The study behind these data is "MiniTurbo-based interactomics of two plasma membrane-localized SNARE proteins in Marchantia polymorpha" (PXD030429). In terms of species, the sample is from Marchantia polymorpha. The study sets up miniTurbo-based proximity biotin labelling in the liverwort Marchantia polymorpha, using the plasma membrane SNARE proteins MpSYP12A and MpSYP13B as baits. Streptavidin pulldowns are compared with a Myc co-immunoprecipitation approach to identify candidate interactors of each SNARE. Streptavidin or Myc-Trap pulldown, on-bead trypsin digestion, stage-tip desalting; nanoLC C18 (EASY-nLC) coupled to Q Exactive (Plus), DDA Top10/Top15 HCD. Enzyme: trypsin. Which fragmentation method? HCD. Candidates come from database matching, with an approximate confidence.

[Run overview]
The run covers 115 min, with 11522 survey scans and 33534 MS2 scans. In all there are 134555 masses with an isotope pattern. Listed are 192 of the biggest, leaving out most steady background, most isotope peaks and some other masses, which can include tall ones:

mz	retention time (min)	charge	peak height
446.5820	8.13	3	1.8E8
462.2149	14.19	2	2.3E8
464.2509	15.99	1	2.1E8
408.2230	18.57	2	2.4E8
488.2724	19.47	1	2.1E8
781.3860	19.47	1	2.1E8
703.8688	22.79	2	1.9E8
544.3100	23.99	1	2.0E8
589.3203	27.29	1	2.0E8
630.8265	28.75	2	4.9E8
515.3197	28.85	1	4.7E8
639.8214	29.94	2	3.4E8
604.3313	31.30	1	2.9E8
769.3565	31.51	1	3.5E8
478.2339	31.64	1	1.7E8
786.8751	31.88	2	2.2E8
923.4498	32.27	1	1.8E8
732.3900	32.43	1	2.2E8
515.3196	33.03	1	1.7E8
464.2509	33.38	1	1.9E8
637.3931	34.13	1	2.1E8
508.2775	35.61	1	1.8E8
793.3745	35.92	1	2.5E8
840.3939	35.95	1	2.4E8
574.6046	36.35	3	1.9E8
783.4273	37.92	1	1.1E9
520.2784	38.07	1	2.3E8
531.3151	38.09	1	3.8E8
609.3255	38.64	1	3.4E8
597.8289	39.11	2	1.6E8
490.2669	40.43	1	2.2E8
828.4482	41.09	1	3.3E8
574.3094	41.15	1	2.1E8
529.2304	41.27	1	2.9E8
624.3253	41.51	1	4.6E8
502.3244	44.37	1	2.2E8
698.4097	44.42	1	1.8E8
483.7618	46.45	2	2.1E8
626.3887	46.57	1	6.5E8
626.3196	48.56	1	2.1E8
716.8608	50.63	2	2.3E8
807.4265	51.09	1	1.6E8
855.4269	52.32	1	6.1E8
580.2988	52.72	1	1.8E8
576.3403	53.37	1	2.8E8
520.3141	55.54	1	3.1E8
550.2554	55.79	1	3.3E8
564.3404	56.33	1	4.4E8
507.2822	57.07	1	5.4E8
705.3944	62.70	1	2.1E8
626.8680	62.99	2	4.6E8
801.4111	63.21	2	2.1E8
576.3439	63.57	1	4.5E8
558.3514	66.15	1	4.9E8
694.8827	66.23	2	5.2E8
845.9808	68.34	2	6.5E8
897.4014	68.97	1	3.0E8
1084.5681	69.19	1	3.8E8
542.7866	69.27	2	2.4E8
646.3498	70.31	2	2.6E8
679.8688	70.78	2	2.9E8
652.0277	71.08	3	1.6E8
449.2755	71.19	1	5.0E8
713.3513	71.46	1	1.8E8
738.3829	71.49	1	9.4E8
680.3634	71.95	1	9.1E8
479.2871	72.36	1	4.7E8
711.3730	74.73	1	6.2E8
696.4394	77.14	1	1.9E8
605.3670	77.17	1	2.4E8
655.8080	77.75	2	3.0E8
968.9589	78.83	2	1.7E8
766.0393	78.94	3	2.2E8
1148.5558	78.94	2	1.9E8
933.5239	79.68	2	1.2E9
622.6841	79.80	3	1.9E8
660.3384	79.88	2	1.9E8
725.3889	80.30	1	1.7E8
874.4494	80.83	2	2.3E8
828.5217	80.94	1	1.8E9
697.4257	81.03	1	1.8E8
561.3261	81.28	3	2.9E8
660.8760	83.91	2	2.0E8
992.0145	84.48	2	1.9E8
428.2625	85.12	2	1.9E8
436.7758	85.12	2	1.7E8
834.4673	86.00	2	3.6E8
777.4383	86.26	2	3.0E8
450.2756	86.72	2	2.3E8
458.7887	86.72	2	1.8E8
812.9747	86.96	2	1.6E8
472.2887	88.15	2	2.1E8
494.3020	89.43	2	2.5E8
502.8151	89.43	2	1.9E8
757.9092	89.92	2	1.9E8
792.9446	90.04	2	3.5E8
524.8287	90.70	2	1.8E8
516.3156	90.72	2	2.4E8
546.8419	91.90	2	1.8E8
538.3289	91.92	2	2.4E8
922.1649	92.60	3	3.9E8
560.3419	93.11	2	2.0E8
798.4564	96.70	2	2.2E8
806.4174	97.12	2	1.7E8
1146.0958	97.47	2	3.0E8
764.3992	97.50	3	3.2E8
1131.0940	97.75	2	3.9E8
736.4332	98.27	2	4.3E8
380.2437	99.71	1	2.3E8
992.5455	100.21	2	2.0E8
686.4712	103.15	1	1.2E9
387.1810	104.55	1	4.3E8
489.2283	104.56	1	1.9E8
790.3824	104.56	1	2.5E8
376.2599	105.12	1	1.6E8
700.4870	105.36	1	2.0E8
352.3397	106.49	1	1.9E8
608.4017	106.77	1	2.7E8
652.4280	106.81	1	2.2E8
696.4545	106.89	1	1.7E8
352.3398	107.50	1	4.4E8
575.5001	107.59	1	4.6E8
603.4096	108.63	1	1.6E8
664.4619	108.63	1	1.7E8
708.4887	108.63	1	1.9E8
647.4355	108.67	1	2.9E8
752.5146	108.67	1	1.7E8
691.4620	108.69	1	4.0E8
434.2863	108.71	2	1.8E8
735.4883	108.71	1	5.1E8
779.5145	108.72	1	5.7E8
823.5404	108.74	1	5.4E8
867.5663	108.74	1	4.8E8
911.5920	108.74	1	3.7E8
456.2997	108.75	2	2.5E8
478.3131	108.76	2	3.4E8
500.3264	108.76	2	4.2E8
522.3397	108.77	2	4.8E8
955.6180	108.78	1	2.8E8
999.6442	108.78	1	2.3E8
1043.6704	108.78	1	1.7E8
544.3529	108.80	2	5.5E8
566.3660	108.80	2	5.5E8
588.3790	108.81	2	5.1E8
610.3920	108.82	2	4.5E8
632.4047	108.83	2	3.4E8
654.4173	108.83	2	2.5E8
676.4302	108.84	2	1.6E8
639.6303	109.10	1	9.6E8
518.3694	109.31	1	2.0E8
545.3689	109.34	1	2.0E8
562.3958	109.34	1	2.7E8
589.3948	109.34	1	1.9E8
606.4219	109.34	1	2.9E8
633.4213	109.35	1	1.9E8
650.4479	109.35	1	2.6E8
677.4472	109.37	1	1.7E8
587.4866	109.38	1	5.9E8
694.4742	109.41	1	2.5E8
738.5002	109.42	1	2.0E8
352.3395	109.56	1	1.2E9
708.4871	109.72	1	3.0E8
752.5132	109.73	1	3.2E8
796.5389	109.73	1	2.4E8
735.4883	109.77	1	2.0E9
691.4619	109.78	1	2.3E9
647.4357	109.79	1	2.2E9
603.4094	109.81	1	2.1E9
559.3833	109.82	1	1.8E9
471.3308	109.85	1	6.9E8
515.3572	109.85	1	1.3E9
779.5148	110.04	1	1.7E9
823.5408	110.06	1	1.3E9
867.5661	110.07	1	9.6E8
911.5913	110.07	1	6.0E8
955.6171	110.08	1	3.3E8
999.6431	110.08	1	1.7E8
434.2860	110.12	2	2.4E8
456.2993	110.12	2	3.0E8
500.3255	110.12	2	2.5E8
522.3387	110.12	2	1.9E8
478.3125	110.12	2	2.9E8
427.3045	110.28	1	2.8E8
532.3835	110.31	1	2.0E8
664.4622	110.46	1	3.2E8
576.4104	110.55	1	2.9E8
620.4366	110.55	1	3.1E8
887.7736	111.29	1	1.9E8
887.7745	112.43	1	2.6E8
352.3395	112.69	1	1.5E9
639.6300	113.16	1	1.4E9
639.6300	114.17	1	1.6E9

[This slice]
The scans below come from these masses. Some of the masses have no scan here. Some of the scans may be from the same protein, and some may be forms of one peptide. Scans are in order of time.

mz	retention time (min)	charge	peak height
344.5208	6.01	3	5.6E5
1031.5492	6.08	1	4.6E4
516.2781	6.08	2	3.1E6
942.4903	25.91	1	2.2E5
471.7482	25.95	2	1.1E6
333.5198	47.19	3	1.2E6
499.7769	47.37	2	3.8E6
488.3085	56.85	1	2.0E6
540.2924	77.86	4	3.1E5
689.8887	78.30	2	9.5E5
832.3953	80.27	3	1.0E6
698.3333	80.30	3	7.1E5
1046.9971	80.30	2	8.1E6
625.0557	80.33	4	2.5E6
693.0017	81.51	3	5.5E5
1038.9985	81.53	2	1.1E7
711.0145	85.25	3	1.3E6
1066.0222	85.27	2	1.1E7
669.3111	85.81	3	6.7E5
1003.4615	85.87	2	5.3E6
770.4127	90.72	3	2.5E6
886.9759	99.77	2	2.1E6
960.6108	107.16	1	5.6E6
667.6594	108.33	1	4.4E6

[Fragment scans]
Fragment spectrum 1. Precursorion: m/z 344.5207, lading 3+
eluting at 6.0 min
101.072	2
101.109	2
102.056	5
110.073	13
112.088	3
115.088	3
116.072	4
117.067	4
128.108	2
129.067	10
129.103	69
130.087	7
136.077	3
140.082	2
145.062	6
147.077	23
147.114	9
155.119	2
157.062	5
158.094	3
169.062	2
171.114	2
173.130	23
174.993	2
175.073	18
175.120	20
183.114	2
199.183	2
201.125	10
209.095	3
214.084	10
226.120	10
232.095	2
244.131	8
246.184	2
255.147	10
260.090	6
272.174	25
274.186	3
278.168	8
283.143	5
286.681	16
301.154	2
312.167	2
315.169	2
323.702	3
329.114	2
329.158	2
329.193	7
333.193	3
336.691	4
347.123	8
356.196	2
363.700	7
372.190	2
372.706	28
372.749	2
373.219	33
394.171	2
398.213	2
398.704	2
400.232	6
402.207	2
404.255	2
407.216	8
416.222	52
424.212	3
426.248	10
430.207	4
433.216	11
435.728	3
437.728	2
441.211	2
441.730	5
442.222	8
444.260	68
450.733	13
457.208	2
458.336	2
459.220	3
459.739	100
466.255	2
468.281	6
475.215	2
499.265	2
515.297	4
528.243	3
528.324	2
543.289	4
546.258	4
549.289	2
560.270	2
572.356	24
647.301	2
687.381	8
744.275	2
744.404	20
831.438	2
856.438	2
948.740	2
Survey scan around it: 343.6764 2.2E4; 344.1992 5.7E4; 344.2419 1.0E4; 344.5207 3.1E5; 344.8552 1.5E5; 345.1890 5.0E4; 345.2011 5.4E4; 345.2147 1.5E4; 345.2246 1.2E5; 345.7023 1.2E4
Identified fragments:
- 175.120: y1 +R
- 272.174: y2 +P
- 373.219: y3 +T
- 444.260: y4 +A
- 572.356: y5 +K
- 286.681: y5(2+)
- 687.381: y6 +D
- 744.404: y7 +G
- 372.706: y7(2+)
- 831.438: y8 +S
- 416.222: y8(2+)
- 459.739: y9(2+) +S
- 201.125: b2 +IS
- 158.094: y1-NH3
- 255.147: y2-NH3
- 356.196: y3-NH3
- 426.248: y4-H2O
- 278.168: y5-NH3(2+)
- 363.700: y7-H2O(2+)
- 407.216: y8-H2O(2+)
- 450.733: y9-H2O(2+)
- 183.114: b2-H2O
- 173.130: a2
- 117.067: internal SG-CO
- 145.062: internal SG
- 147.077: internal SS-CO
- 157.062: internal SS-H2O
- 175.073: internal SS
- 214.084: internal SSG-H2O
- 232.095: internal SSG
- 244.131: internal DK
- 260.090: internal SGD
- 301.154: internal GDK
- 315.169: internal DKA
- 347.123: internal SSGD
- 372.190: internal GDKA
- 101.109: imm(K)
- 112.088: imm(R-NH3)
Top candidate: ISSGDKATPR
Conf.: 99%
From: Tubulin alpha chain (MARPO_0083s0058, A0A2R6WJR0)

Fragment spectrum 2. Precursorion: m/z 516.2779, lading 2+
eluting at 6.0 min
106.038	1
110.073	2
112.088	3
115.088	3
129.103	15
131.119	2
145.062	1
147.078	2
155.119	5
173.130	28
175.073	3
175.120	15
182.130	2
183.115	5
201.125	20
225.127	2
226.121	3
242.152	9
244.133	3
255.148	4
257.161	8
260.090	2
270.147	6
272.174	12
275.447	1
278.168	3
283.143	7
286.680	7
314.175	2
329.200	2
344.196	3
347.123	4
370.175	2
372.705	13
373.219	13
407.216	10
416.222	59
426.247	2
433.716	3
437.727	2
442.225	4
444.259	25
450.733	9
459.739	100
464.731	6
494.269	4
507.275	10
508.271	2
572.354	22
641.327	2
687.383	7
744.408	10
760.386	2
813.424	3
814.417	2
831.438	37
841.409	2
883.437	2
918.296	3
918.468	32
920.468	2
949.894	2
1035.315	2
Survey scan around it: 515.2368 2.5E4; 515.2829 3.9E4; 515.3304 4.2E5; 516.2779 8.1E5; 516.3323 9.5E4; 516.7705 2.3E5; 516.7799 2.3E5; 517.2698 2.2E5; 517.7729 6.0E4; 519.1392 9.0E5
Same neutral mass as scan 1, at another charge and at about the same time. The peaks in common include scan 1's y5, y5(2+), y6, y7, y7(2+), y8, y8(2+) and y9(2+).
Identified fragments:
- 175.120: y1 +R
- 272.174: y2 +P
- 373.219: y3 +T
- 444.259: y4 +A
- 572.354: y5 +K
- 286.680: y5(2+)
- 687.383: y6 +D
- 344.196: y6(2+)
- 744.408: y7 +G
- 372.705: y7(2+)
- 831.438: y8 +S
- 416.222: y8(2+)
- 918.468: y9 +S
- 459.739: y9(2+)
- 201.125: b2 +IS
- 760.386: b8
- 255.148: y2-NH3
- 426.247: y4-H2O
- 278.168: y5-NH3(2+)
- 813.424: y8-H2O
- 814.417: y8-NH3
- 407.216: y8-H2O(2+)
- 450.733: y9-H2O(2+)
- 183.115: b2-H2O
- 270.147: b3-H2O
- 641.327: b7-H2O
- 173.130: a2
- 507.275: parent-H2O(2+)
- 145.062: internal SG
- 147.078: internal SS-CO
- 175.073: internal SS
- 244.133: internal DK
- 260.090: internal SGD
- 347.123: internal SSGD
- 112.088: imm(R-NH3)
Top candidate: ISSGDKATPR
Conf.: 99%
From: Tubulin alpha chain (MARPO_0083s0058, A0A2R6WJR0)

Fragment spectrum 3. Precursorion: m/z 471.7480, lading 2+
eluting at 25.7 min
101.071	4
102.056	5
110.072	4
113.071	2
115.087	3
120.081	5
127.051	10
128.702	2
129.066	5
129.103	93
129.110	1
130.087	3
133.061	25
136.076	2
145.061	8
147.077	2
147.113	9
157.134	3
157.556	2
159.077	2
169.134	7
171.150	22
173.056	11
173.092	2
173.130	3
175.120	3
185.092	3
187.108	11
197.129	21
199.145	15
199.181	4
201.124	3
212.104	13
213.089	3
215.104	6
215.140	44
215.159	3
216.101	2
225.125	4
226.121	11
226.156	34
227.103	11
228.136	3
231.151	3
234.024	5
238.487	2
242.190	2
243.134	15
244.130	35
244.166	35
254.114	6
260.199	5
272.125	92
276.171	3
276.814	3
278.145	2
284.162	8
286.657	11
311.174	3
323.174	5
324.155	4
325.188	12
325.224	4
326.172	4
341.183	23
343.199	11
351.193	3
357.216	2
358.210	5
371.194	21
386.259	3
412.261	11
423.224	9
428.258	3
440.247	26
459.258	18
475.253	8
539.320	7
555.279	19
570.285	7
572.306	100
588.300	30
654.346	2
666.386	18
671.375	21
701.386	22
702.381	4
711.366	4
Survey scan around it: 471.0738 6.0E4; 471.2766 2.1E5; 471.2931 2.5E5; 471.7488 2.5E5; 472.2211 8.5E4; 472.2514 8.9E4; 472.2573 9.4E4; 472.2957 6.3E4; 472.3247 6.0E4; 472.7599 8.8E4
Identified fragments:
- 133.061: y1 +N
- 475.253: y4 +KDV
- 572.306: y5 +P
- 286.657: y5(2+)
- 671.375: y6 +V
- 173.056: b2 +GD
- 272.125: b3 +V
- 371.194: b4 +V
- 711.366: b7 +PKD
- 215.104: y2-NH3
- 555.279: y5-NH3
- 278.145: y5-NH3(2+)
- 654.346: y6-NH3
- 254.114: b3-H2O
- 145.061: a2
- 244.130: a3
- 343.199: a4
- 325.224: internal VPK
- 341.183: internal PKD
Top candidate: GDVVPKDVN
Conf.: 99%
From: a variant or close relative of Tubulin alpha chain (MARPO_0083s0058, A0A2R6WJR0)

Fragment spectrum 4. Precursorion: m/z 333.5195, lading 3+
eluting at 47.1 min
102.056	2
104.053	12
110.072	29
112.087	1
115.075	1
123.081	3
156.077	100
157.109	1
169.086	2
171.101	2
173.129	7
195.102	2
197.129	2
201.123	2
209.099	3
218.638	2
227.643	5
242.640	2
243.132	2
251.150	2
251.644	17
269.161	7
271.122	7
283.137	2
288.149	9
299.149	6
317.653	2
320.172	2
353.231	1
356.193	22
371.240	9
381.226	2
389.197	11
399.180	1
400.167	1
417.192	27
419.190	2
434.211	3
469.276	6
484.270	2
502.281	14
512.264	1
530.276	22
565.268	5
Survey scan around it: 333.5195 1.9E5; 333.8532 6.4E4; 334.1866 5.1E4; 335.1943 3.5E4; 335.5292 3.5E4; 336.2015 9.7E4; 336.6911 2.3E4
Identified fragments:
- 156.077: y1 +H
- 269.161: y2 +I
- 356.193: y3 +S
- 469.276: y4 +I
- 288.149: b2 +MR
- 417.192: b3 +E
- 209.099: b3(2+)
- 530.276: b4 +I
- 251.150: y2-H2O
- 271.122: b2-NH3
- 399.180: b3-H2O
- 400.167: b3-NH3
- 512.264: b4-H2O
- 389.197: a3
- 502.281: a4
- 173.129: internal IS-CO
- 201.123: internal IS
- 102.056: imm(E)
- 104.053: imm(M)
- 110.072: imm(H)
- 112.087: imm(R-NH3)
Top candidate: MREIISIH
Conf.: 99%
From: Tubulin alpha chain (MARPO_0083s0058, A0A2R6WJR0)

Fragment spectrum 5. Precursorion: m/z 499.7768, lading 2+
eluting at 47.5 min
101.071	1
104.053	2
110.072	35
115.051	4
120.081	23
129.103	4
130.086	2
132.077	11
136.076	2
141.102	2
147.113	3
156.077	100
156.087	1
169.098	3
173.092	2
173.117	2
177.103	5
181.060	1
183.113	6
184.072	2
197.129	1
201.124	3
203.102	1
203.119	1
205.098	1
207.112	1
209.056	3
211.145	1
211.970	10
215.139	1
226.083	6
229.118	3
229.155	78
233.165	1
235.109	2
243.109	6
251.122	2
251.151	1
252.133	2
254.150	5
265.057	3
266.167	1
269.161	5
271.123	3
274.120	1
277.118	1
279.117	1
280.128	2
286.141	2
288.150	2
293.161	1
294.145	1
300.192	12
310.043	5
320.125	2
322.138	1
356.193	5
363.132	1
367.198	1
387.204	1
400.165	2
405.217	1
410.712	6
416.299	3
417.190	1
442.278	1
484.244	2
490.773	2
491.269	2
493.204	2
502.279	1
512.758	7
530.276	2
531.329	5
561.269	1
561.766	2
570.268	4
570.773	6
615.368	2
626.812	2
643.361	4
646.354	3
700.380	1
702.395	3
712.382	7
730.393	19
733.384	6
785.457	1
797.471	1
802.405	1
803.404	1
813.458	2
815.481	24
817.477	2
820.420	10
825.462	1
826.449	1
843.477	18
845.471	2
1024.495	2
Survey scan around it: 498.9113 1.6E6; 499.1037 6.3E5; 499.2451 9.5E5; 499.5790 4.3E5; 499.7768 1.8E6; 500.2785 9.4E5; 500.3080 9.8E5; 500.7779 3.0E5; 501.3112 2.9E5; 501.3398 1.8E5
Same neutral mass as scan 4, at another charge and at about the same time. Shared peaks include scan 4's b2, b3, b4, y1, y2 and y3.
Identified fragments:
- 156.077: y1 +H
- 269.161: y2 +I
- 356.193: y3 +S
- 288.150: b2 +MR
- 417.190: b3 +E
- 530.276: b4 +I
- 643.361: b5 +I
- 730.393: b6 +S
- 843.477: b7 +I
- 251.151: y2-H2O
- 271.123: b2-NH3
- 400.165: b3-NH3
- 712.382: b6-H2O
- 825.462: b7-H2O
- 826.449: b7-NH3
- 502.279: a4
- 615.368: a5
- 702.395: a6
- 815.481: a7
- 490.773: parent-H2O(2+)
- 491.269: parent-NH3(2+)
- 104.053: imm(M)
- 110.072: imm(H)
Top candidate: MREIISIH
Conf.: 99%
From: Tubulin alpha chain (MARPO_0083s0058, A0A2R6WJR0)

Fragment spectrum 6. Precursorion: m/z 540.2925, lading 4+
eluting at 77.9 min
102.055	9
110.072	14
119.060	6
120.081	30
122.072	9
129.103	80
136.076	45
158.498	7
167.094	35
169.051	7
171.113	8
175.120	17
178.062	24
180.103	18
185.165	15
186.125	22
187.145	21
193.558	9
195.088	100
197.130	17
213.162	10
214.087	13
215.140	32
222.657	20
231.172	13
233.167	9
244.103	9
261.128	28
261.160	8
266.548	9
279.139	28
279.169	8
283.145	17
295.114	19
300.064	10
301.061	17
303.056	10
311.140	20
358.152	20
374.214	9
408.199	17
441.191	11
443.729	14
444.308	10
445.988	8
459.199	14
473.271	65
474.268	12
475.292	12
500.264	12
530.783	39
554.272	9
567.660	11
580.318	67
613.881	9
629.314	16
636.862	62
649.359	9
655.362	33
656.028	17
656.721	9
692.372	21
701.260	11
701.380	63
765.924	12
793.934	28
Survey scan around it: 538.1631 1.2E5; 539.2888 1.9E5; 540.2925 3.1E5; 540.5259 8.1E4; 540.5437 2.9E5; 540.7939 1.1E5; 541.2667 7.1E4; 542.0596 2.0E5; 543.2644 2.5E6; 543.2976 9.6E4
Identified fragments:
- 175.120: y1 +R
- 444.308: y3 +RI
- 222.657: y3(2+)
- 473.271: y7(2+)
- 530.783: y8(2+) +D
- 580.318: y9(2+) +V
- 636.862: y10(2+) +I
- 701.380: y11(2+) +E
- 793.934: y13(2+) +GK
- 655.362: y16(3+) +YTI
- 195.088: b2 +GH
- 358.152: b3 +Y
- 459.199: b4 +T
- 629.314: b6 +IG
- 443.729: b8(2+) +KE
- 500.264: b9(2+) +I
- 692.372: y11-H2O(2+)
- 441.191: b4-H2O
- 554.272: b5-H2O
- 167.094: a2
- 171.113: internal IG
- 185.165: internal IV-CO
- 186.125: internal GK
- 187.145: internal TI-CO
- 197.130: internal TI-H2O
- 213.162: internal IV
- 215.140: internal TI
- 102.055: imm(E)
- 110.072: imm(H)
- 136.076: imm(Y)
Top candidate: GHYTIGKEIVDLC[+57.0215]LDRIR
Conf.: 99%
From: a variant or close relative of Tubulin alpha chain (MARPO_0083s0058, A0A2R6WJR0)

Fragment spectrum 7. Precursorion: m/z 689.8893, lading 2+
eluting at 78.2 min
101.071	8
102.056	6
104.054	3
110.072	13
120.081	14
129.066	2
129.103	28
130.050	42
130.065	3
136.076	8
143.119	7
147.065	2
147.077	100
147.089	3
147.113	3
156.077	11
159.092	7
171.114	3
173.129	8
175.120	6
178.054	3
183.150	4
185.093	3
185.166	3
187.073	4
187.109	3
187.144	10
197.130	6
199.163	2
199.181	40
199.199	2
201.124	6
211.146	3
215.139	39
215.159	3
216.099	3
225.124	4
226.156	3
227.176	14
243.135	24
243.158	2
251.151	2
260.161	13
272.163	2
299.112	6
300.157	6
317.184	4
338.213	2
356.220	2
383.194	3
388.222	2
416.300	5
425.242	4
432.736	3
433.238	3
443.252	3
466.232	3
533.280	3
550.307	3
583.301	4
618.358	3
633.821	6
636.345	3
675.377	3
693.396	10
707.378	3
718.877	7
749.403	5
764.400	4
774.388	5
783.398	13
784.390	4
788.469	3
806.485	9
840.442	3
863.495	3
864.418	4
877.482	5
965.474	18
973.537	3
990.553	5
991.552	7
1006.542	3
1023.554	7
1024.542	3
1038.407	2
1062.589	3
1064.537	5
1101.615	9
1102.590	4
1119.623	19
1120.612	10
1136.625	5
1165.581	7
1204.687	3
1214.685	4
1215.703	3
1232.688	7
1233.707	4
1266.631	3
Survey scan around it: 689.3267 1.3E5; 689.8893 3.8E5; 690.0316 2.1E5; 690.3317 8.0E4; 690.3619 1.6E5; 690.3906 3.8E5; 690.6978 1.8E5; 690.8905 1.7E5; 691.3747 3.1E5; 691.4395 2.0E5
Identified fragments:
- 147.077: y1 +Q
- 260.161: y2 +I
- 317.184: y3 +G
- 388.222: y4 +A
- 1023.554: y10
- 1136.625: y11 +I
- 243.135: b2 +EI
- 356.220: b3 +I
- 443.252: b4 +S
- 693.396: b6 +IH
- 806.485: b7 +I
- 863.495: b8 +G
- 991.552: b9 +Q
- 1062.589: b10 +A
- 1119.623: b11 +G
- 1232.688: b12 +I
- 129.066: y1-H2O
- 130.050: y1-NH3
- 300.157: y3-NH3
- 1006.542: y10-NH3
- 225.124: b2-H2O
- 338.213: b3-H2O
- 425.242: b4-H2O
- 675.377: b6-H2O
- 788.469: b7-H2O
- 973.537: b9-H2O
- 1101.615: b11-H2O
- 1102.590: b11-NH3
- 1214.685: b12-H2O
- 102.056: a1
- 215.139: a2
- 143.119: internal IG-CO
- 171.114: internal IG
- 173.129: internal IS-CO
- 199.181: internal II-CO
- 201.124: internal IS
- 227.176: internal II
- 251.151: internal IH
- 101.071: imm(Q)
- 110.072: imm(H)
Top candidate: EIISIHIGQAGIQ
Conf.: 99%
From: Tubulin alpha chain (MARPO_0083s0058, A0A2R6WJR0)

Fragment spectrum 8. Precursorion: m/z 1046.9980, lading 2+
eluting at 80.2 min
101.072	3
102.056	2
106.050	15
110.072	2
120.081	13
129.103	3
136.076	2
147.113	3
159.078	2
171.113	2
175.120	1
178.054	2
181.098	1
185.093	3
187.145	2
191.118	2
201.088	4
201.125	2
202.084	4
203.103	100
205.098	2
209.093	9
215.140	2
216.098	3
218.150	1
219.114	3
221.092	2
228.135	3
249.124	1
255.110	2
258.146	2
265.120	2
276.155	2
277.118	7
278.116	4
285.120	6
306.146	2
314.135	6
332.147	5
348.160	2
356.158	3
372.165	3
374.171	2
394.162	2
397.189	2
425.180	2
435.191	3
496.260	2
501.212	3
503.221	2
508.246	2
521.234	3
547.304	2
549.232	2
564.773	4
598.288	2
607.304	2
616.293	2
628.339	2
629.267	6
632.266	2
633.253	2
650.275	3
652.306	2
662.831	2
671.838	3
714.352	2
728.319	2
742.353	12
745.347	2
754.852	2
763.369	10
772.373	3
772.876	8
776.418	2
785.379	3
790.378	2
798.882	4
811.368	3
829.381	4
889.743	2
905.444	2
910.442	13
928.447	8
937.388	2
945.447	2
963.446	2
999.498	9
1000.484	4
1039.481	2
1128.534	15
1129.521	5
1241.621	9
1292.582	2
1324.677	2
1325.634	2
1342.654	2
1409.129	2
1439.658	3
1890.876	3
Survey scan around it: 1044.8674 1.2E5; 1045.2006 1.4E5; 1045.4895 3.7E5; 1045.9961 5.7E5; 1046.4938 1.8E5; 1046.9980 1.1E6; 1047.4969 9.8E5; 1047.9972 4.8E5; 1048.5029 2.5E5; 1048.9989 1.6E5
Identified fragments:
- 106.050: y1 +S
- 203.103: y2 +P
- 332.147: y3 +E
- 372.165: b3 +AYH
- 501.212: b4 +E
- 629.267: b5 +Q
- 742.353: b6 +L
- 829.381: b7 +S
- 928.447: b8 +V
- 999.498: b9 +A
- 1128.534: b10 +E
- 564.773: b10(2+)
- 1241.621: b11 +I
- 1342.654: b12 +T
- 671.838: b12(2+)
- 772.373: b14(2+) +NS
- 1890.876: b17 +AFE
- 185.093: y2-H2O
- 314.135: y3-H2O
- 811.368: b7-H2O
- 910.442: b8-H2O
- 1324.677: b12-H2O
- 1325.634: b12-NH3
- 662.831: b12-H2O(2+)
- 1439.658: b13-NH3
- 763.369: b14-H2O(2+)
- 798.882: b15-H2O(2+)
- 159.078: internal SA
- 171.113: internal VA
- 187.145: internal IT-CO
- 191.118: internal AF-CO
- 201.088: internal AE
- 201.125: internal LS
- 202.084: internal NS
- 215.140: internal IT
- 216.098: internal TN
- 219.114: internal AF
- 249.124: internal FE-CO
- 258.146: internal SVA
- 277.118: internal FE
- 306.146: internal SAF
- 374.171: internal FEP
- 435.191: internal SAFE
- 101.072: imm(Q)
- 102.056: imm(E)
- 110.072: imm(H)
- 120.081: imm(F)
- 136.076: imm(Y)
Top candidate: AYHEQLSVAEITNSAFEPS
Conf.: 99%
From: a variant or close relative of Tubulin alpha chain (MARPO_0083s0058, A0A2R6WJR0)

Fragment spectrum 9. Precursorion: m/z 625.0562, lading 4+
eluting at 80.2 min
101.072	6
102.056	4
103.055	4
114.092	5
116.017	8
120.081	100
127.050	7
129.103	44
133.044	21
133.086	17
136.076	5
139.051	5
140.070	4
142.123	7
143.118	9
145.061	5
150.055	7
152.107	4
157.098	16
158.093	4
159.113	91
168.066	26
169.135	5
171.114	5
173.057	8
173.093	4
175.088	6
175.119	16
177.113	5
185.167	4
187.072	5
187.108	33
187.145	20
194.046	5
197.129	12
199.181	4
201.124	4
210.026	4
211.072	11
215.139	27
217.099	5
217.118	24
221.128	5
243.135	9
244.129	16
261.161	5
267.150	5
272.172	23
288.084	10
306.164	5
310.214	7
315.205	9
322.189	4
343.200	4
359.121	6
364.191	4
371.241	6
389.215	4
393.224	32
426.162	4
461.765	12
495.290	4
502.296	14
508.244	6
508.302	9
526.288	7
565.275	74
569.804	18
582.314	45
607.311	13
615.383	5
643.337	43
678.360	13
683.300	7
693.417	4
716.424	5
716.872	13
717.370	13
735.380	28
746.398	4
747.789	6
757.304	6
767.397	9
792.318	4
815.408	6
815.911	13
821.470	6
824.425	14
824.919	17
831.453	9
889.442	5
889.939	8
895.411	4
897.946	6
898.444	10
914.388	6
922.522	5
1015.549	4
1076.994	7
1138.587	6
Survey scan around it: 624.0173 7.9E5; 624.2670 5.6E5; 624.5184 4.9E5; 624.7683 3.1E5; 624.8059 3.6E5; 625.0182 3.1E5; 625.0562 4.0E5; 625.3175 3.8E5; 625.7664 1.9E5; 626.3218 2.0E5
Identified fragments:
- 175.119: y1 +R
- 272.172: y2 +P
- 371.241: y3 +V
- 508.302: y4 +H
- 693.417: y6 +GK
- 821.470: y8 +GA
- 922.522: y9 +T
- 461.765: y9(2+)
- 526.288: y10(2+) +E
- 1138.587: y11 +S
- 569.804: y11(2+)
- 643.337: y12(2+) +F
- 716.872: y13(2+) +F
- 767.397: y14(2+) +T
- 824.425: y15(2+) +N
- 897.946: y16(2+) +F
- 187.108: b2 +SV
- 244.129: b3 +G
- 343.200: b4 +V
- 158.093: y1-NH3
- 815.408: y15-H2O(2+)
- 815.911: y15-NH3(2+)
- 889.442: y16-NH3(2+)
- 683.300: b8-H2O
- 159.113: a2
- 315.205: a4
- 288.084: internal GDD
- 359.121: internal GDDA
- 102.056: imm(E)
- 120.081: imm(F)
- 717.370: y13(2+)+i
- 824.919: y15(2+)+i
- 889.939: y16-NH3(2+)+i
- 898.444: y16(2+)+i
Top candidate: SVGVGDDAFNTFFSETGAGKHVPR via the M+2 peak
Conf.: 98%
From: a variant or close relative of Tubulin alpha chain (MARPO_0083s0058, A0A2R6WJR0)

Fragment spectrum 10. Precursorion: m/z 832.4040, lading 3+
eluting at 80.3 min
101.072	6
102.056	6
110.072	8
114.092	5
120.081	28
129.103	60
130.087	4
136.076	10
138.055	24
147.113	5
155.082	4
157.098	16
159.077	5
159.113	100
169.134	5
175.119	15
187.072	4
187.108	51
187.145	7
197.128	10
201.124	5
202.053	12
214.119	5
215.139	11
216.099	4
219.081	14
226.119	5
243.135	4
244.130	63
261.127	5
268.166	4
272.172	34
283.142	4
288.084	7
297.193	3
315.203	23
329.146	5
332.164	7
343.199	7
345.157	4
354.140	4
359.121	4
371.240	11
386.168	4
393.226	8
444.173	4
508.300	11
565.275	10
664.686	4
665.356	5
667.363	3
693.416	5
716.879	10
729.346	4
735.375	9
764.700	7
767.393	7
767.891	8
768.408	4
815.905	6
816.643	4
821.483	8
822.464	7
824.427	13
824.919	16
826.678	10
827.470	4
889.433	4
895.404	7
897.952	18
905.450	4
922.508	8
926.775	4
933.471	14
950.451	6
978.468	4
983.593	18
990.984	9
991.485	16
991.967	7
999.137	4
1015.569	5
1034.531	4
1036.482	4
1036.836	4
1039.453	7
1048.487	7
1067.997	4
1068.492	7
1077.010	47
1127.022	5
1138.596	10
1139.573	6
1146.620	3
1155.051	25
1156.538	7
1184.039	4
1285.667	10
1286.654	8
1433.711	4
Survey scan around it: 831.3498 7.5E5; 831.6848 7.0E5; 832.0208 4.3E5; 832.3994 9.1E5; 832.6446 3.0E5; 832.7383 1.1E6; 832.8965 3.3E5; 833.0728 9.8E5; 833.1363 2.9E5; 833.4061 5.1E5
Identified fragments:
- 175.119: y1 +R
- 272.172: y2 +P
- 371.240: y3 +V
- 508.300: y4 +H
- 693.416: y6 +GK
- 821.483: y8 +GA
- 1138.596: y11 +SET
- 1285.667: y12 +F
- 767.393: y14(2+) +TF
- 897.952: y16(2+) +FN
- 933.471: y17(2+) +A
- 990.984: y18(2+) +D
- 1077.010: y20(2+) +GD
- 1155.051: y22(2+) +GV
- 187.108: b2 +SV
- 244.130: b3 +G
- 343.199: b4 +V
- 1034.531: y10-NH3
- 815.905: y15-NH3(2+)
- 889.433: y16-NH3(2+)
- 1067.997: y20-H2O(2+)
- 1068.492: y20-NH3(2+)
- 226.119: b3-H2O
- 159.113: a2
- 315.203: a4
- 129.103: internal VG-CO
- 157.098: internal VG
- 159.077: internal TG
- 169.134: internal VP-CO
- 187.072: internal DA
- 197.128: internal VP
- 214.119: internal GVG
- 216.099: internal NT
- 288.084: internal GDD
- 329.146: internal GVGD
- 359.121: internal GDDA
- 102.056: imm(E)
- 110.072: imm(H)
- 120.081: imm(F)
- 767.891: y14(2+)+i
- 991.485: y18(2+)+i
Top candidate: SVGVGDDAFNTFFSETGAGKHVPR
Conf.: 99%
From: a variant or close relative of Tubulin alpha chain (MARPO_0083s0058, A0A2R6WJR0)

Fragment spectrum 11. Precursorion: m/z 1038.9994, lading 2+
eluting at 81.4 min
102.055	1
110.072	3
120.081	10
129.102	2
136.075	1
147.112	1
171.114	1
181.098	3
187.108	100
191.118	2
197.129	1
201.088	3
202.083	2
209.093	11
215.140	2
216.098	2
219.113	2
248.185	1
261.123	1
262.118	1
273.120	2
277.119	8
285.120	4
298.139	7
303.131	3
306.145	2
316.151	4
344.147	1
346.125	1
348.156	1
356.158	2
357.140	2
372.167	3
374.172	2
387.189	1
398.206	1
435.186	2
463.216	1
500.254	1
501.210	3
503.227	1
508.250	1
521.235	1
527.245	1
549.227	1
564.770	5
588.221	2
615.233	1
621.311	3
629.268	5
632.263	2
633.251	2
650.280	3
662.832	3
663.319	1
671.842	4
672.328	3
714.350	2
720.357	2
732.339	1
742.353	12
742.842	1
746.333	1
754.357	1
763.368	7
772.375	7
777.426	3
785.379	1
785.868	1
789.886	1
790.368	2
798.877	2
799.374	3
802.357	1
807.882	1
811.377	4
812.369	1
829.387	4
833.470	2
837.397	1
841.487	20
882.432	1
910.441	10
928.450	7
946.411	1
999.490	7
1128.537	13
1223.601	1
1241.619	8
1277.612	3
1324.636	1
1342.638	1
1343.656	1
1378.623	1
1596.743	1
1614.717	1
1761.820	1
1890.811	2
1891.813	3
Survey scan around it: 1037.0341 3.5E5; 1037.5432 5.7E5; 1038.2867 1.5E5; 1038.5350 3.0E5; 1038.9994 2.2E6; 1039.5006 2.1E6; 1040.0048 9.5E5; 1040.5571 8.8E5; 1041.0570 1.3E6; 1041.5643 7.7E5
Identified fragments:
- 187.108: y2 +PA
- 316.151: y3 +E
- 463.216: y4 +F
- 372.167: b3 +AYH
- 501.210: b4 +E
- 629.268: b5 +Q
- 742.353: b6 +L
- 829.387: b7 +S
- 928.450: b8 +V
- 999.490: b9 +A
- 500.254: b9(2+)
- 1128.537: b10 +E
- 564.770: b10(2+)
- 1241.619: b11 +I
- 621.311: b11(2+)
- 671.842: b12(2+) +T
- 772.375: b14(2+) +NS
- 298.139: y3-H2O
- 811.377: b7-H2O
- 910.441: b8-H2O
- 1223.601: b11-H2O
- 662.832: b12-H2O(2+)
- 663.319: b12-NH3(2+)
- 763.368: b14-H2O(2+)
- 799.374: b15-NH3(2+)
- 171.114: internal VA
- 191.118: internal AF-CO
- 197.129: internal IT-H2O
- 201.088: internal AE
- 202.083: internal NS
- 215.140: internal IT
- 216.098: internal TN
- 219.113: internal AF
- 273.120: internal NSA
- 277.119: internal FE
- 285.120: internal TNS-H2O
- 303.131: internal TNS
- 306.145: internal SAF
- 348.156: internal AFE
- 374.172: internal FEP
- 387.189: internal SVAE
- 435.186: internal SAFE
- 508.250: internal HEQL
- 102.055: imm(E)
- 110.072: imm(H)
- 120.081: imm(F)
- 136.075: imm(Y)
Top candidate: AYHEQLSVAEITNSAFEPA
Conf.: 99%
From: a variant or close relative of Tubulin alpha chain (MARPO_0083s0058, A0A2R6WJR0)

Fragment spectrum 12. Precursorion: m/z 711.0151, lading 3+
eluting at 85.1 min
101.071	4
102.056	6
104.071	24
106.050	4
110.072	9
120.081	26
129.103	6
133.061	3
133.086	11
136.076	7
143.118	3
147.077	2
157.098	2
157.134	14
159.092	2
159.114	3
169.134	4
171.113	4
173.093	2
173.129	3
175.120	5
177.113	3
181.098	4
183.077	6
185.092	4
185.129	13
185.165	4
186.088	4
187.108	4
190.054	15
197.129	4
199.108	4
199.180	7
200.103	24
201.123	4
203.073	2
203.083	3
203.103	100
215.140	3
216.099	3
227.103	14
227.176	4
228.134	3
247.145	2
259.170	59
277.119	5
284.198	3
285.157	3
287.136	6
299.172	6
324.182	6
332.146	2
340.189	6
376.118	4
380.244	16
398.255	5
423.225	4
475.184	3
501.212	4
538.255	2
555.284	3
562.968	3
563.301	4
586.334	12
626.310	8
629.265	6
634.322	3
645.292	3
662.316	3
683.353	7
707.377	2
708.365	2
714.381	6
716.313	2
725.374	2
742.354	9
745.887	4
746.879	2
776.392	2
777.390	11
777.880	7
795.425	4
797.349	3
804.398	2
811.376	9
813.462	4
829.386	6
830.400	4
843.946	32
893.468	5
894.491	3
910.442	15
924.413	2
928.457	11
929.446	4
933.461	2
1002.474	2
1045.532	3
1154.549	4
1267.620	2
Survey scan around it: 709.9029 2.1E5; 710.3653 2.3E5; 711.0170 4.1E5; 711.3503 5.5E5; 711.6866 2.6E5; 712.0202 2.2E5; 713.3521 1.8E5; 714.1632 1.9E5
Identified fragments:
- 106.050: y1 +S
- 203.103: y2 +P
- 332.146: y3 +E
- 501.212: b4
- 629.265: b5 +Q
- 742.354: b6 +L
- 829.386: b7 +S
- 928.457: b8 +V
- 1154.549: b10 +PE
- 634.322: b11(2+) +I
- 777.390: b14(2+) +TNA
- 185.092: y2-H2O
- 811.376: b7-H2O
- 910.442: b8-H2O
- 285.157: internal NAV
- 287.136: internal TNA
- 340.189: internal PEI
- 101.071: imm(Q)
- 102.056: imm(E)
- 110.072: imm(H)
- 120.081: imm(F)
- 136.076: imm(Y)
Top candidate: AYHEQLSVPEITNAVFEPS
Conf.: 99%
From: a variant or close relative of Tubulin alpha chain (MARPO_0083s0058, A0A2R6WJR0)

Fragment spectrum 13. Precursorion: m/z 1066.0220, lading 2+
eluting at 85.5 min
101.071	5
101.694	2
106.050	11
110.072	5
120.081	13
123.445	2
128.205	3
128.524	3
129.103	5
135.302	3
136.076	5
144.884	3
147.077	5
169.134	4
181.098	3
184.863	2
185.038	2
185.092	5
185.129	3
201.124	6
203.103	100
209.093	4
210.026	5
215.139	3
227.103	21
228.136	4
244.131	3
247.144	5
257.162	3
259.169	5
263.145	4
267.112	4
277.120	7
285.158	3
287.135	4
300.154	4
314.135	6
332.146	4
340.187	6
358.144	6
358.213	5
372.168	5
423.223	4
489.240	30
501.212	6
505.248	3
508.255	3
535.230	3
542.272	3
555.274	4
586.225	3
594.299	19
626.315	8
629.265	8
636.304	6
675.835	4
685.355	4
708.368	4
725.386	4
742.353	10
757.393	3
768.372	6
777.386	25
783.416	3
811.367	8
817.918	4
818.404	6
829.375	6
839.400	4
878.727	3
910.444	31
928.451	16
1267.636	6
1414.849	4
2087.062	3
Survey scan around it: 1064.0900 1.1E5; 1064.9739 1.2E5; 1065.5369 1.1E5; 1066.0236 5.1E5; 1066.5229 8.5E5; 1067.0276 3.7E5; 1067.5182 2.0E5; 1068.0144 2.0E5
The same neutral mass as scan 12, in a different charge state and at about the same time. Shared peaks include scan 12's b5, b6, b7, b8, b14(2+), y1, y2 and y3.
Identified fragments:
- 106.050: y1 +S
- 203.103: y2 +P
- 332.146: y3 +E
- 372.168: b3 +AYH
- 501.212: b4 +E
- 629.265: b5 +Q
- 742.353: b6 +L
- 829.375: b7 +S
- 928.451: b8 +V
- 1267.636: b11 +PEI
- 777.386: b14(2+) +TNA
- 185.092: y2-H2O
- 314.135: y3-H2O
- 811.367: b7-H2O
- 910.444: b8-H2O
- 675.835: b12-H2O(2+)
- 768.372: b14-H2O(2+)
- 817.918: b15-H2O(2+)
- 818.404: b15-NH3(2+)
- 201.124: internal LS
- 209.093: internal PE-H2O
- 215.139: internal IT
- 227.103: internal PE
- 247.144: internal VF
- 277.120: internal FE
- 285.158: internal NAV
- 287.135: internal TNA
- 340.187: internal PEI
- 508.255: internal HEQL
- 555.274: internal PEITN
- 626.315: internal PEITNA
- 101.071: imm(Q)
- 110.072: imm(H)
- 120.081: imm(F)
- 136.076: imm(Y)
Top candidate: AYHEQLSVPEITNAVFEPS
Conf.: 99%
From: a variant or close relative of Tubulin alpha chain (MARPO_0083s0058, A0A2R6WJR0)

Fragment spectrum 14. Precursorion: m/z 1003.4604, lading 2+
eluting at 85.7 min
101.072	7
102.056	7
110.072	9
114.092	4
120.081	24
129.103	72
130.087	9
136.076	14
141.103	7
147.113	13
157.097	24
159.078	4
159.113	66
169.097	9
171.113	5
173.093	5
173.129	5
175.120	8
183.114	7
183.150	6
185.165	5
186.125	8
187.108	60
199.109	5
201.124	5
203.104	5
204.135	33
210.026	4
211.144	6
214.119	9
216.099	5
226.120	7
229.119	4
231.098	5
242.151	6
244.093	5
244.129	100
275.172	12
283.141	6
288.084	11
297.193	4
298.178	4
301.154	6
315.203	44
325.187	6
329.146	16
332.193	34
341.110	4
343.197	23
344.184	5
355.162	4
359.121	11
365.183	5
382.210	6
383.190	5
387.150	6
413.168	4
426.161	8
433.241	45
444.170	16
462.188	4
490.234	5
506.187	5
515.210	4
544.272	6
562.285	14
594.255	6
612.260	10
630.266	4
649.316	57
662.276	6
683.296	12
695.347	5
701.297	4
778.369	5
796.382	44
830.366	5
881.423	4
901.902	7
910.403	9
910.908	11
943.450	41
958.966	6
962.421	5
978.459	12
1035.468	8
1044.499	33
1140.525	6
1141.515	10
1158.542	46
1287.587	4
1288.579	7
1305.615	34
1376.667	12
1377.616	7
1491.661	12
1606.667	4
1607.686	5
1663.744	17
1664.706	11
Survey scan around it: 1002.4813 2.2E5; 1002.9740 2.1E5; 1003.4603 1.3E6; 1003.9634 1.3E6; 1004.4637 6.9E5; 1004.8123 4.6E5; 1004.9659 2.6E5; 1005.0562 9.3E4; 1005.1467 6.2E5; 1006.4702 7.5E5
Against scan 10, the neutral mass is about 489.28 Da lighter. The peaks in common include that scan's b2, b3 and b4. Shifted by that mass, divided by the ion's charge: scan 10's y6 to 204.135 (y2 here), y8 to 332.193 (y4 here), y11 to 649.316 (y7 here), y12 to 796.382 (y8 here), y22(2+) to 910.403 (y18(2+) here).
Identified fragments:
- 147.113: y1 +K
- 204.135: y2 +G
- 275.172: y3 +A
- 332.193: y4 +G
- 433.241: y5 +T
- 562.285: y6 +E
- 649.316: y7 +S
- 796.382: y8 +F
- 943.450: y9 +F
- 1044.499: y10 +T
- 1158.542: y11 +N
- 1305.615: y12 +F
- 1491.661: y14 +DA
- 1663.744: y16 +GD
- 910.403: y18(2+) +GV
- 187.108: b2 +SV
- 244.129: b3 +G
- 343.197: b4 +V
- 630.266: b7 +GDD
- 962.421: b10 +AFN
- 129.103: y1-H2O
- 130.087: y1-NH3
- 186.125: y2-H2O
- 544.272: y6-H2O
- 778.369: y8-H2O
- 1140.525: y11-H2O
- 1141.515: y11-NH3
- 1287.587: y12-H2O
- 1288.579: y12-NH3
- 901.902: y18-NH3(2+)
- 169.097: b2-H2O
- 226.120: b3-H2O
- 325.187: b4-H2O
- 382.210: b5-H2O
- 612.260: b7-H2O
- 683.296: b8-H2O
- 830.366: b9-H2O
- 159.113: a2
- 315.203: a4
- 157.097: internal VG
- 159.078: internal TG
- 203.104: internal ET-CO
- 214.119: internal GVG
- 216.099: internal NT
- 231.098: internal ET
- 288.084: internal GDD
- 329.146: internal GVGD
- 359.121: internal GDDA
- 387.150: internal VGDD
- 102.056: imm(E)
- 120.081: imm(F)
- 910.908: y18(2+)+i
Top candidate: SVGVGDDAFNTFFSETGAGK
Conf.: 99%
From: a variant or close relative of Tubulin alpha chain (MARPO_0083s0058, A0A2R6WJR0)

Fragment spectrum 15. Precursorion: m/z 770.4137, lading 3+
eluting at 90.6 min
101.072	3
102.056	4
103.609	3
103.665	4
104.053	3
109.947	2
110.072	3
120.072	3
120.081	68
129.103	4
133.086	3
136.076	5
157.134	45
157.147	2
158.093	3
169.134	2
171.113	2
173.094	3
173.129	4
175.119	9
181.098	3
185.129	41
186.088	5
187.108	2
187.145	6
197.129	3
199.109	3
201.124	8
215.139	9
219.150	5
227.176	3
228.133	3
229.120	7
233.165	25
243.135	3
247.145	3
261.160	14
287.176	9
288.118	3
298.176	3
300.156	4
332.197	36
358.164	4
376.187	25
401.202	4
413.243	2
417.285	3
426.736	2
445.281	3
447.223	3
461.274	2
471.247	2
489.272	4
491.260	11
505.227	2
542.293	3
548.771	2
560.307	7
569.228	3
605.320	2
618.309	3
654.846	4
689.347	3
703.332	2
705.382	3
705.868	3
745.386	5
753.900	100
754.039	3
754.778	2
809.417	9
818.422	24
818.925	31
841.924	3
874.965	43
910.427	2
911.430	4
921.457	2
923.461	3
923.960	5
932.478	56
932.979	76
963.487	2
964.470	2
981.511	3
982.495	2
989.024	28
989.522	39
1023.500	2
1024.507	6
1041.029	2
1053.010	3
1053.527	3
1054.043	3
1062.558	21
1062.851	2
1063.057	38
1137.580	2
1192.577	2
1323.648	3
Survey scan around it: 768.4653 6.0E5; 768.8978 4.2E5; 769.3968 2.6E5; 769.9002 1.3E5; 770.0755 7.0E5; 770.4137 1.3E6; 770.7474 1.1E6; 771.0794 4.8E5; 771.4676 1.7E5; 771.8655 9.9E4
Identified fragments:
- 175.119: y1 +R
- 426.736: y7(2+)
- 981.511: y8 +E
- 491.260: y8(2+)
- 548.771: y9(2+) +D
- 605.320: y10(2+) +I
- 654.846: y11(2+) +V
- 705.382: y12(2+) +T
- 753.900: y13(2+) +P
- 818.422: y14(2+) +E
- 874.965: y15(2+) +L
- 932.478: y16(2+) +D
- 989.024: y17(2+) +L
- 1062.558: y18(2+) +F
- 185.129: b2 +AI
- 332.197: b3 +F
- 445.281: b4 +L
- 560.307: b5 +D
- 158.093: y1-NH3
- 745.386: y13-NH3(2+)
- 809.417: y14-H2O(2+)
- 923.461: y16-H2O(2+)
- 923.960: y16-NH3(2+)
- 1054.043: y18-NH3(2+)
- 542.293: b5-H2O
- 157.134: a2
- 417.285: a4
- 171.113: internal PT-CO
- 173.129: internal TV-CO
- 181.098: internal PT-H2O
- 199.109: internal PT
- 201.124: internal TV
- 215.139: internal LE-CO
- 229.120: internal LD
- 233.165: internal IF-CO
- 243.135: internal LE
- 261.160: internal IF
- 298.176: internal PTV
- 358.164: internal DLE
- 376.187: internal FLD
- 471.247: internal LDLE
- 489.272: internal IFLD
- 102.056: imm(E)
- 120.081: imm(F)
- 136.076: imm(Y)
- 818.925: y14(2+)+i
- 932.979: y16(2+)+i
- 989.522: y17(2+)+i
- 1063.057: y18(2+)+i
Top candidate: AIFLDLEPTVIDEVRTGTYR via the M+1 peak
Conf.: 99%
From: a variant or close relative of Tubulin alpha chain (MARPO_0083s0058, A0A2R6WJR0)

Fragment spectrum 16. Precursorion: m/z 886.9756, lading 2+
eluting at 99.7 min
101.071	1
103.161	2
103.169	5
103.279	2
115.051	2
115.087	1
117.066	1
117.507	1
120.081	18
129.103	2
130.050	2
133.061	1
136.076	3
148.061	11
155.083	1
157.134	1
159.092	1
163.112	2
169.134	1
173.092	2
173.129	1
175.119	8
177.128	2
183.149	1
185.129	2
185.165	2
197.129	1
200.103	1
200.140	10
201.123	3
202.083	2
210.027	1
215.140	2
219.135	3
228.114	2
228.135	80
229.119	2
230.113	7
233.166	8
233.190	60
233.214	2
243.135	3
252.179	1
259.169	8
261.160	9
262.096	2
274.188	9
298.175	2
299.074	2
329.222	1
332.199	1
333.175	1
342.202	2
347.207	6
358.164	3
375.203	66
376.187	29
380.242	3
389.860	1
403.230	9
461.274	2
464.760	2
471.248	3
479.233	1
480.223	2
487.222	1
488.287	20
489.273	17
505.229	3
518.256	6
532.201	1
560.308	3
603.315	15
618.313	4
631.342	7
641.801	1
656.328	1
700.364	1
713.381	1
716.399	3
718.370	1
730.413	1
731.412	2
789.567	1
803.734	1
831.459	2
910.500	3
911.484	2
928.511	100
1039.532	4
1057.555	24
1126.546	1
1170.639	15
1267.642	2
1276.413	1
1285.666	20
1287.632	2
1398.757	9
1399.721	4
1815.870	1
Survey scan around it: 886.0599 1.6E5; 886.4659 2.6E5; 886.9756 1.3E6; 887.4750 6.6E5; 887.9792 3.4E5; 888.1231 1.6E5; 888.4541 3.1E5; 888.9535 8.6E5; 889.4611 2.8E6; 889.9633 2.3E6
Identified fragments:
- 175.119: y1 +R
- 274.188: y2 +V
- 403.230: y3 +E
- 518.256: y4 +D
- 631.342: y5 +I
- 730.413: y6 +V
- 831.459: y7 +T
- 928.511: y8 +P
- 464.760: y8(2+)
- 1057.555: y9 +E
- 1170.639: y10 +L
- 1285.666: y11 +D
- 1398.757: y12 +L
- 115.051: b1 +[+43.0058]-A
- 228.135: b2 +I
- 375.203: b3 +F
- 488.287: b4 +L
- 603.315: b5 +D
- 716.399: b6 +L
- 713.381: y6-NH3
- 910.500: y8-H2O
- 911.484: y8-NH3
- 200.140: a2
- 347.207: a3
- 173.129: internal TV-CO
- 201.123: internal TV
- 215.140: internal LE-CO
- 229.119: internal LD
- 233.166: internal IF-CO
- 243.135: internal LE
- 261.160: internal IF
- 298.175: internal PTV
- 342.202: internal LDL
- 358.164: internal DLE
- 376.187: internal FLD
- 471.248: internal LDLE
- 489.273: internal IFLD
- 120.081: imm(F)
Top candidate: [+43.0058]-AIFLDLEPTVIDEVR
Conf.: 90%
From: a variant or close relative of Tubulin alpha chain (MARPO_0083s0058, A0A2R6WJR0)

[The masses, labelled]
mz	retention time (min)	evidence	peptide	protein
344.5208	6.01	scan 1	ISSGDKATPR	Tubulin alpha chain (A0A2R6WJR0)
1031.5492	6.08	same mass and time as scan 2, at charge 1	ISSGDKATPR	Tubulin alpha chain (A0A2R6WJR0)
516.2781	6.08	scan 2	ISSGDKATPR	Tubulin alpha chain (A0A2R6WJR0)
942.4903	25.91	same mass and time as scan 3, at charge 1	GDVVPKDVN	a variant or close relative of Tubulin alpha chain (A0A2R6WJR0)
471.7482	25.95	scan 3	GDVVPKDVN	a variant or close relative of Tubulin alpha chain (A0A2R6WJR0)
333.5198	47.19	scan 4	MREIISIH	Tubulin alpha chain (A0A2R6WJR0)
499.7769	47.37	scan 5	MREIISIH	Tubulin alpha chain (A0A2R6WJR0)
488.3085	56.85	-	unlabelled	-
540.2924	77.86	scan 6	GHYTIGKEIVDLC[+57.0215]LDRIR	a variant or close relative of Tubulin alpha chain (A0A2R6WJR0)
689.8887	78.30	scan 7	EIISIHIGQAGIQ	Tubulin alpha chain (A0A2R6WJR0)
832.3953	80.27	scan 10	SVGVGDDAFNTFFSETGAGKHVPR	a variant or close relative of Tubulin alpha chain (A0A2R6WJR0)
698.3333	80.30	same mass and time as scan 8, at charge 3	AYHEQLSVAEITNSAFEPS	a variant or close relative of Tubulin alpha chain (A0A2R6WJR0)
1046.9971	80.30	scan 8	AYHEQLSVAEITNSAFEPS	a variant or close relative of Tubulin alpha chain (A0A2R6WJR0)
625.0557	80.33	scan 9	SVGVGDDAFNTFFSETGAGKHVPR via the M+2 peak	a variant or close relative of Tubulin alpha chain (A0A2R6WJR0)
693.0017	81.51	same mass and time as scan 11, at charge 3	AYHEQLSVAEITNSAFEPA	a variant or close relative of Tubulin alpha chain (A0A2R6WJR0)
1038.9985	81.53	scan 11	AYHEQLSVAEITNSAFEPA	a variant or close relative of Tubulin alpha chain (A0A2R6WJR0)
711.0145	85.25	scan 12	AYHEQLSVPEITNAVFEPS	a variant or close relative of Tubulin alpha chain (A0A2R6WJR0)
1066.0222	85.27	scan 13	AYHEQLSVPEITNAVFEPS	a variant or close relative of Tubulin alpha chain (A0A2R6WJR0)
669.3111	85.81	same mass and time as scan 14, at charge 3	SVGVGDDAFNTFFSETGAGK	a variant or close relative of Tubulin alpha chain (A0A2R6WJR0)
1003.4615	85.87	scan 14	SVGVGDDAFNTFFSETGAGK	a variant or close relative of Tubulin alpha chain (A0A2R6WJR0)
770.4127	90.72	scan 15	AIFLDLEPTVIDEVRTGTYR via the M+1 peak	a variant or close relative of Tubulin alpha chain (A0A2R6WJR0)
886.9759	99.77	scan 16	[+43.0058]-AIFLDLEPTVIDEVR	a variant or close relative of Tubulin alpha chain (A0A2R6WJR0)
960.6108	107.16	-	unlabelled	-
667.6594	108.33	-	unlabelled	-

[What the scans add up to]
- Scans 1, 2, 3, 4, 5, 6, 7, 8, 9, 10, 11, 12, 13, 14, 15 and 16: 12 peptides of Tubulin alpha chain (MARPO_0083s0058, A0A2R6WJR0) or of its close relatives.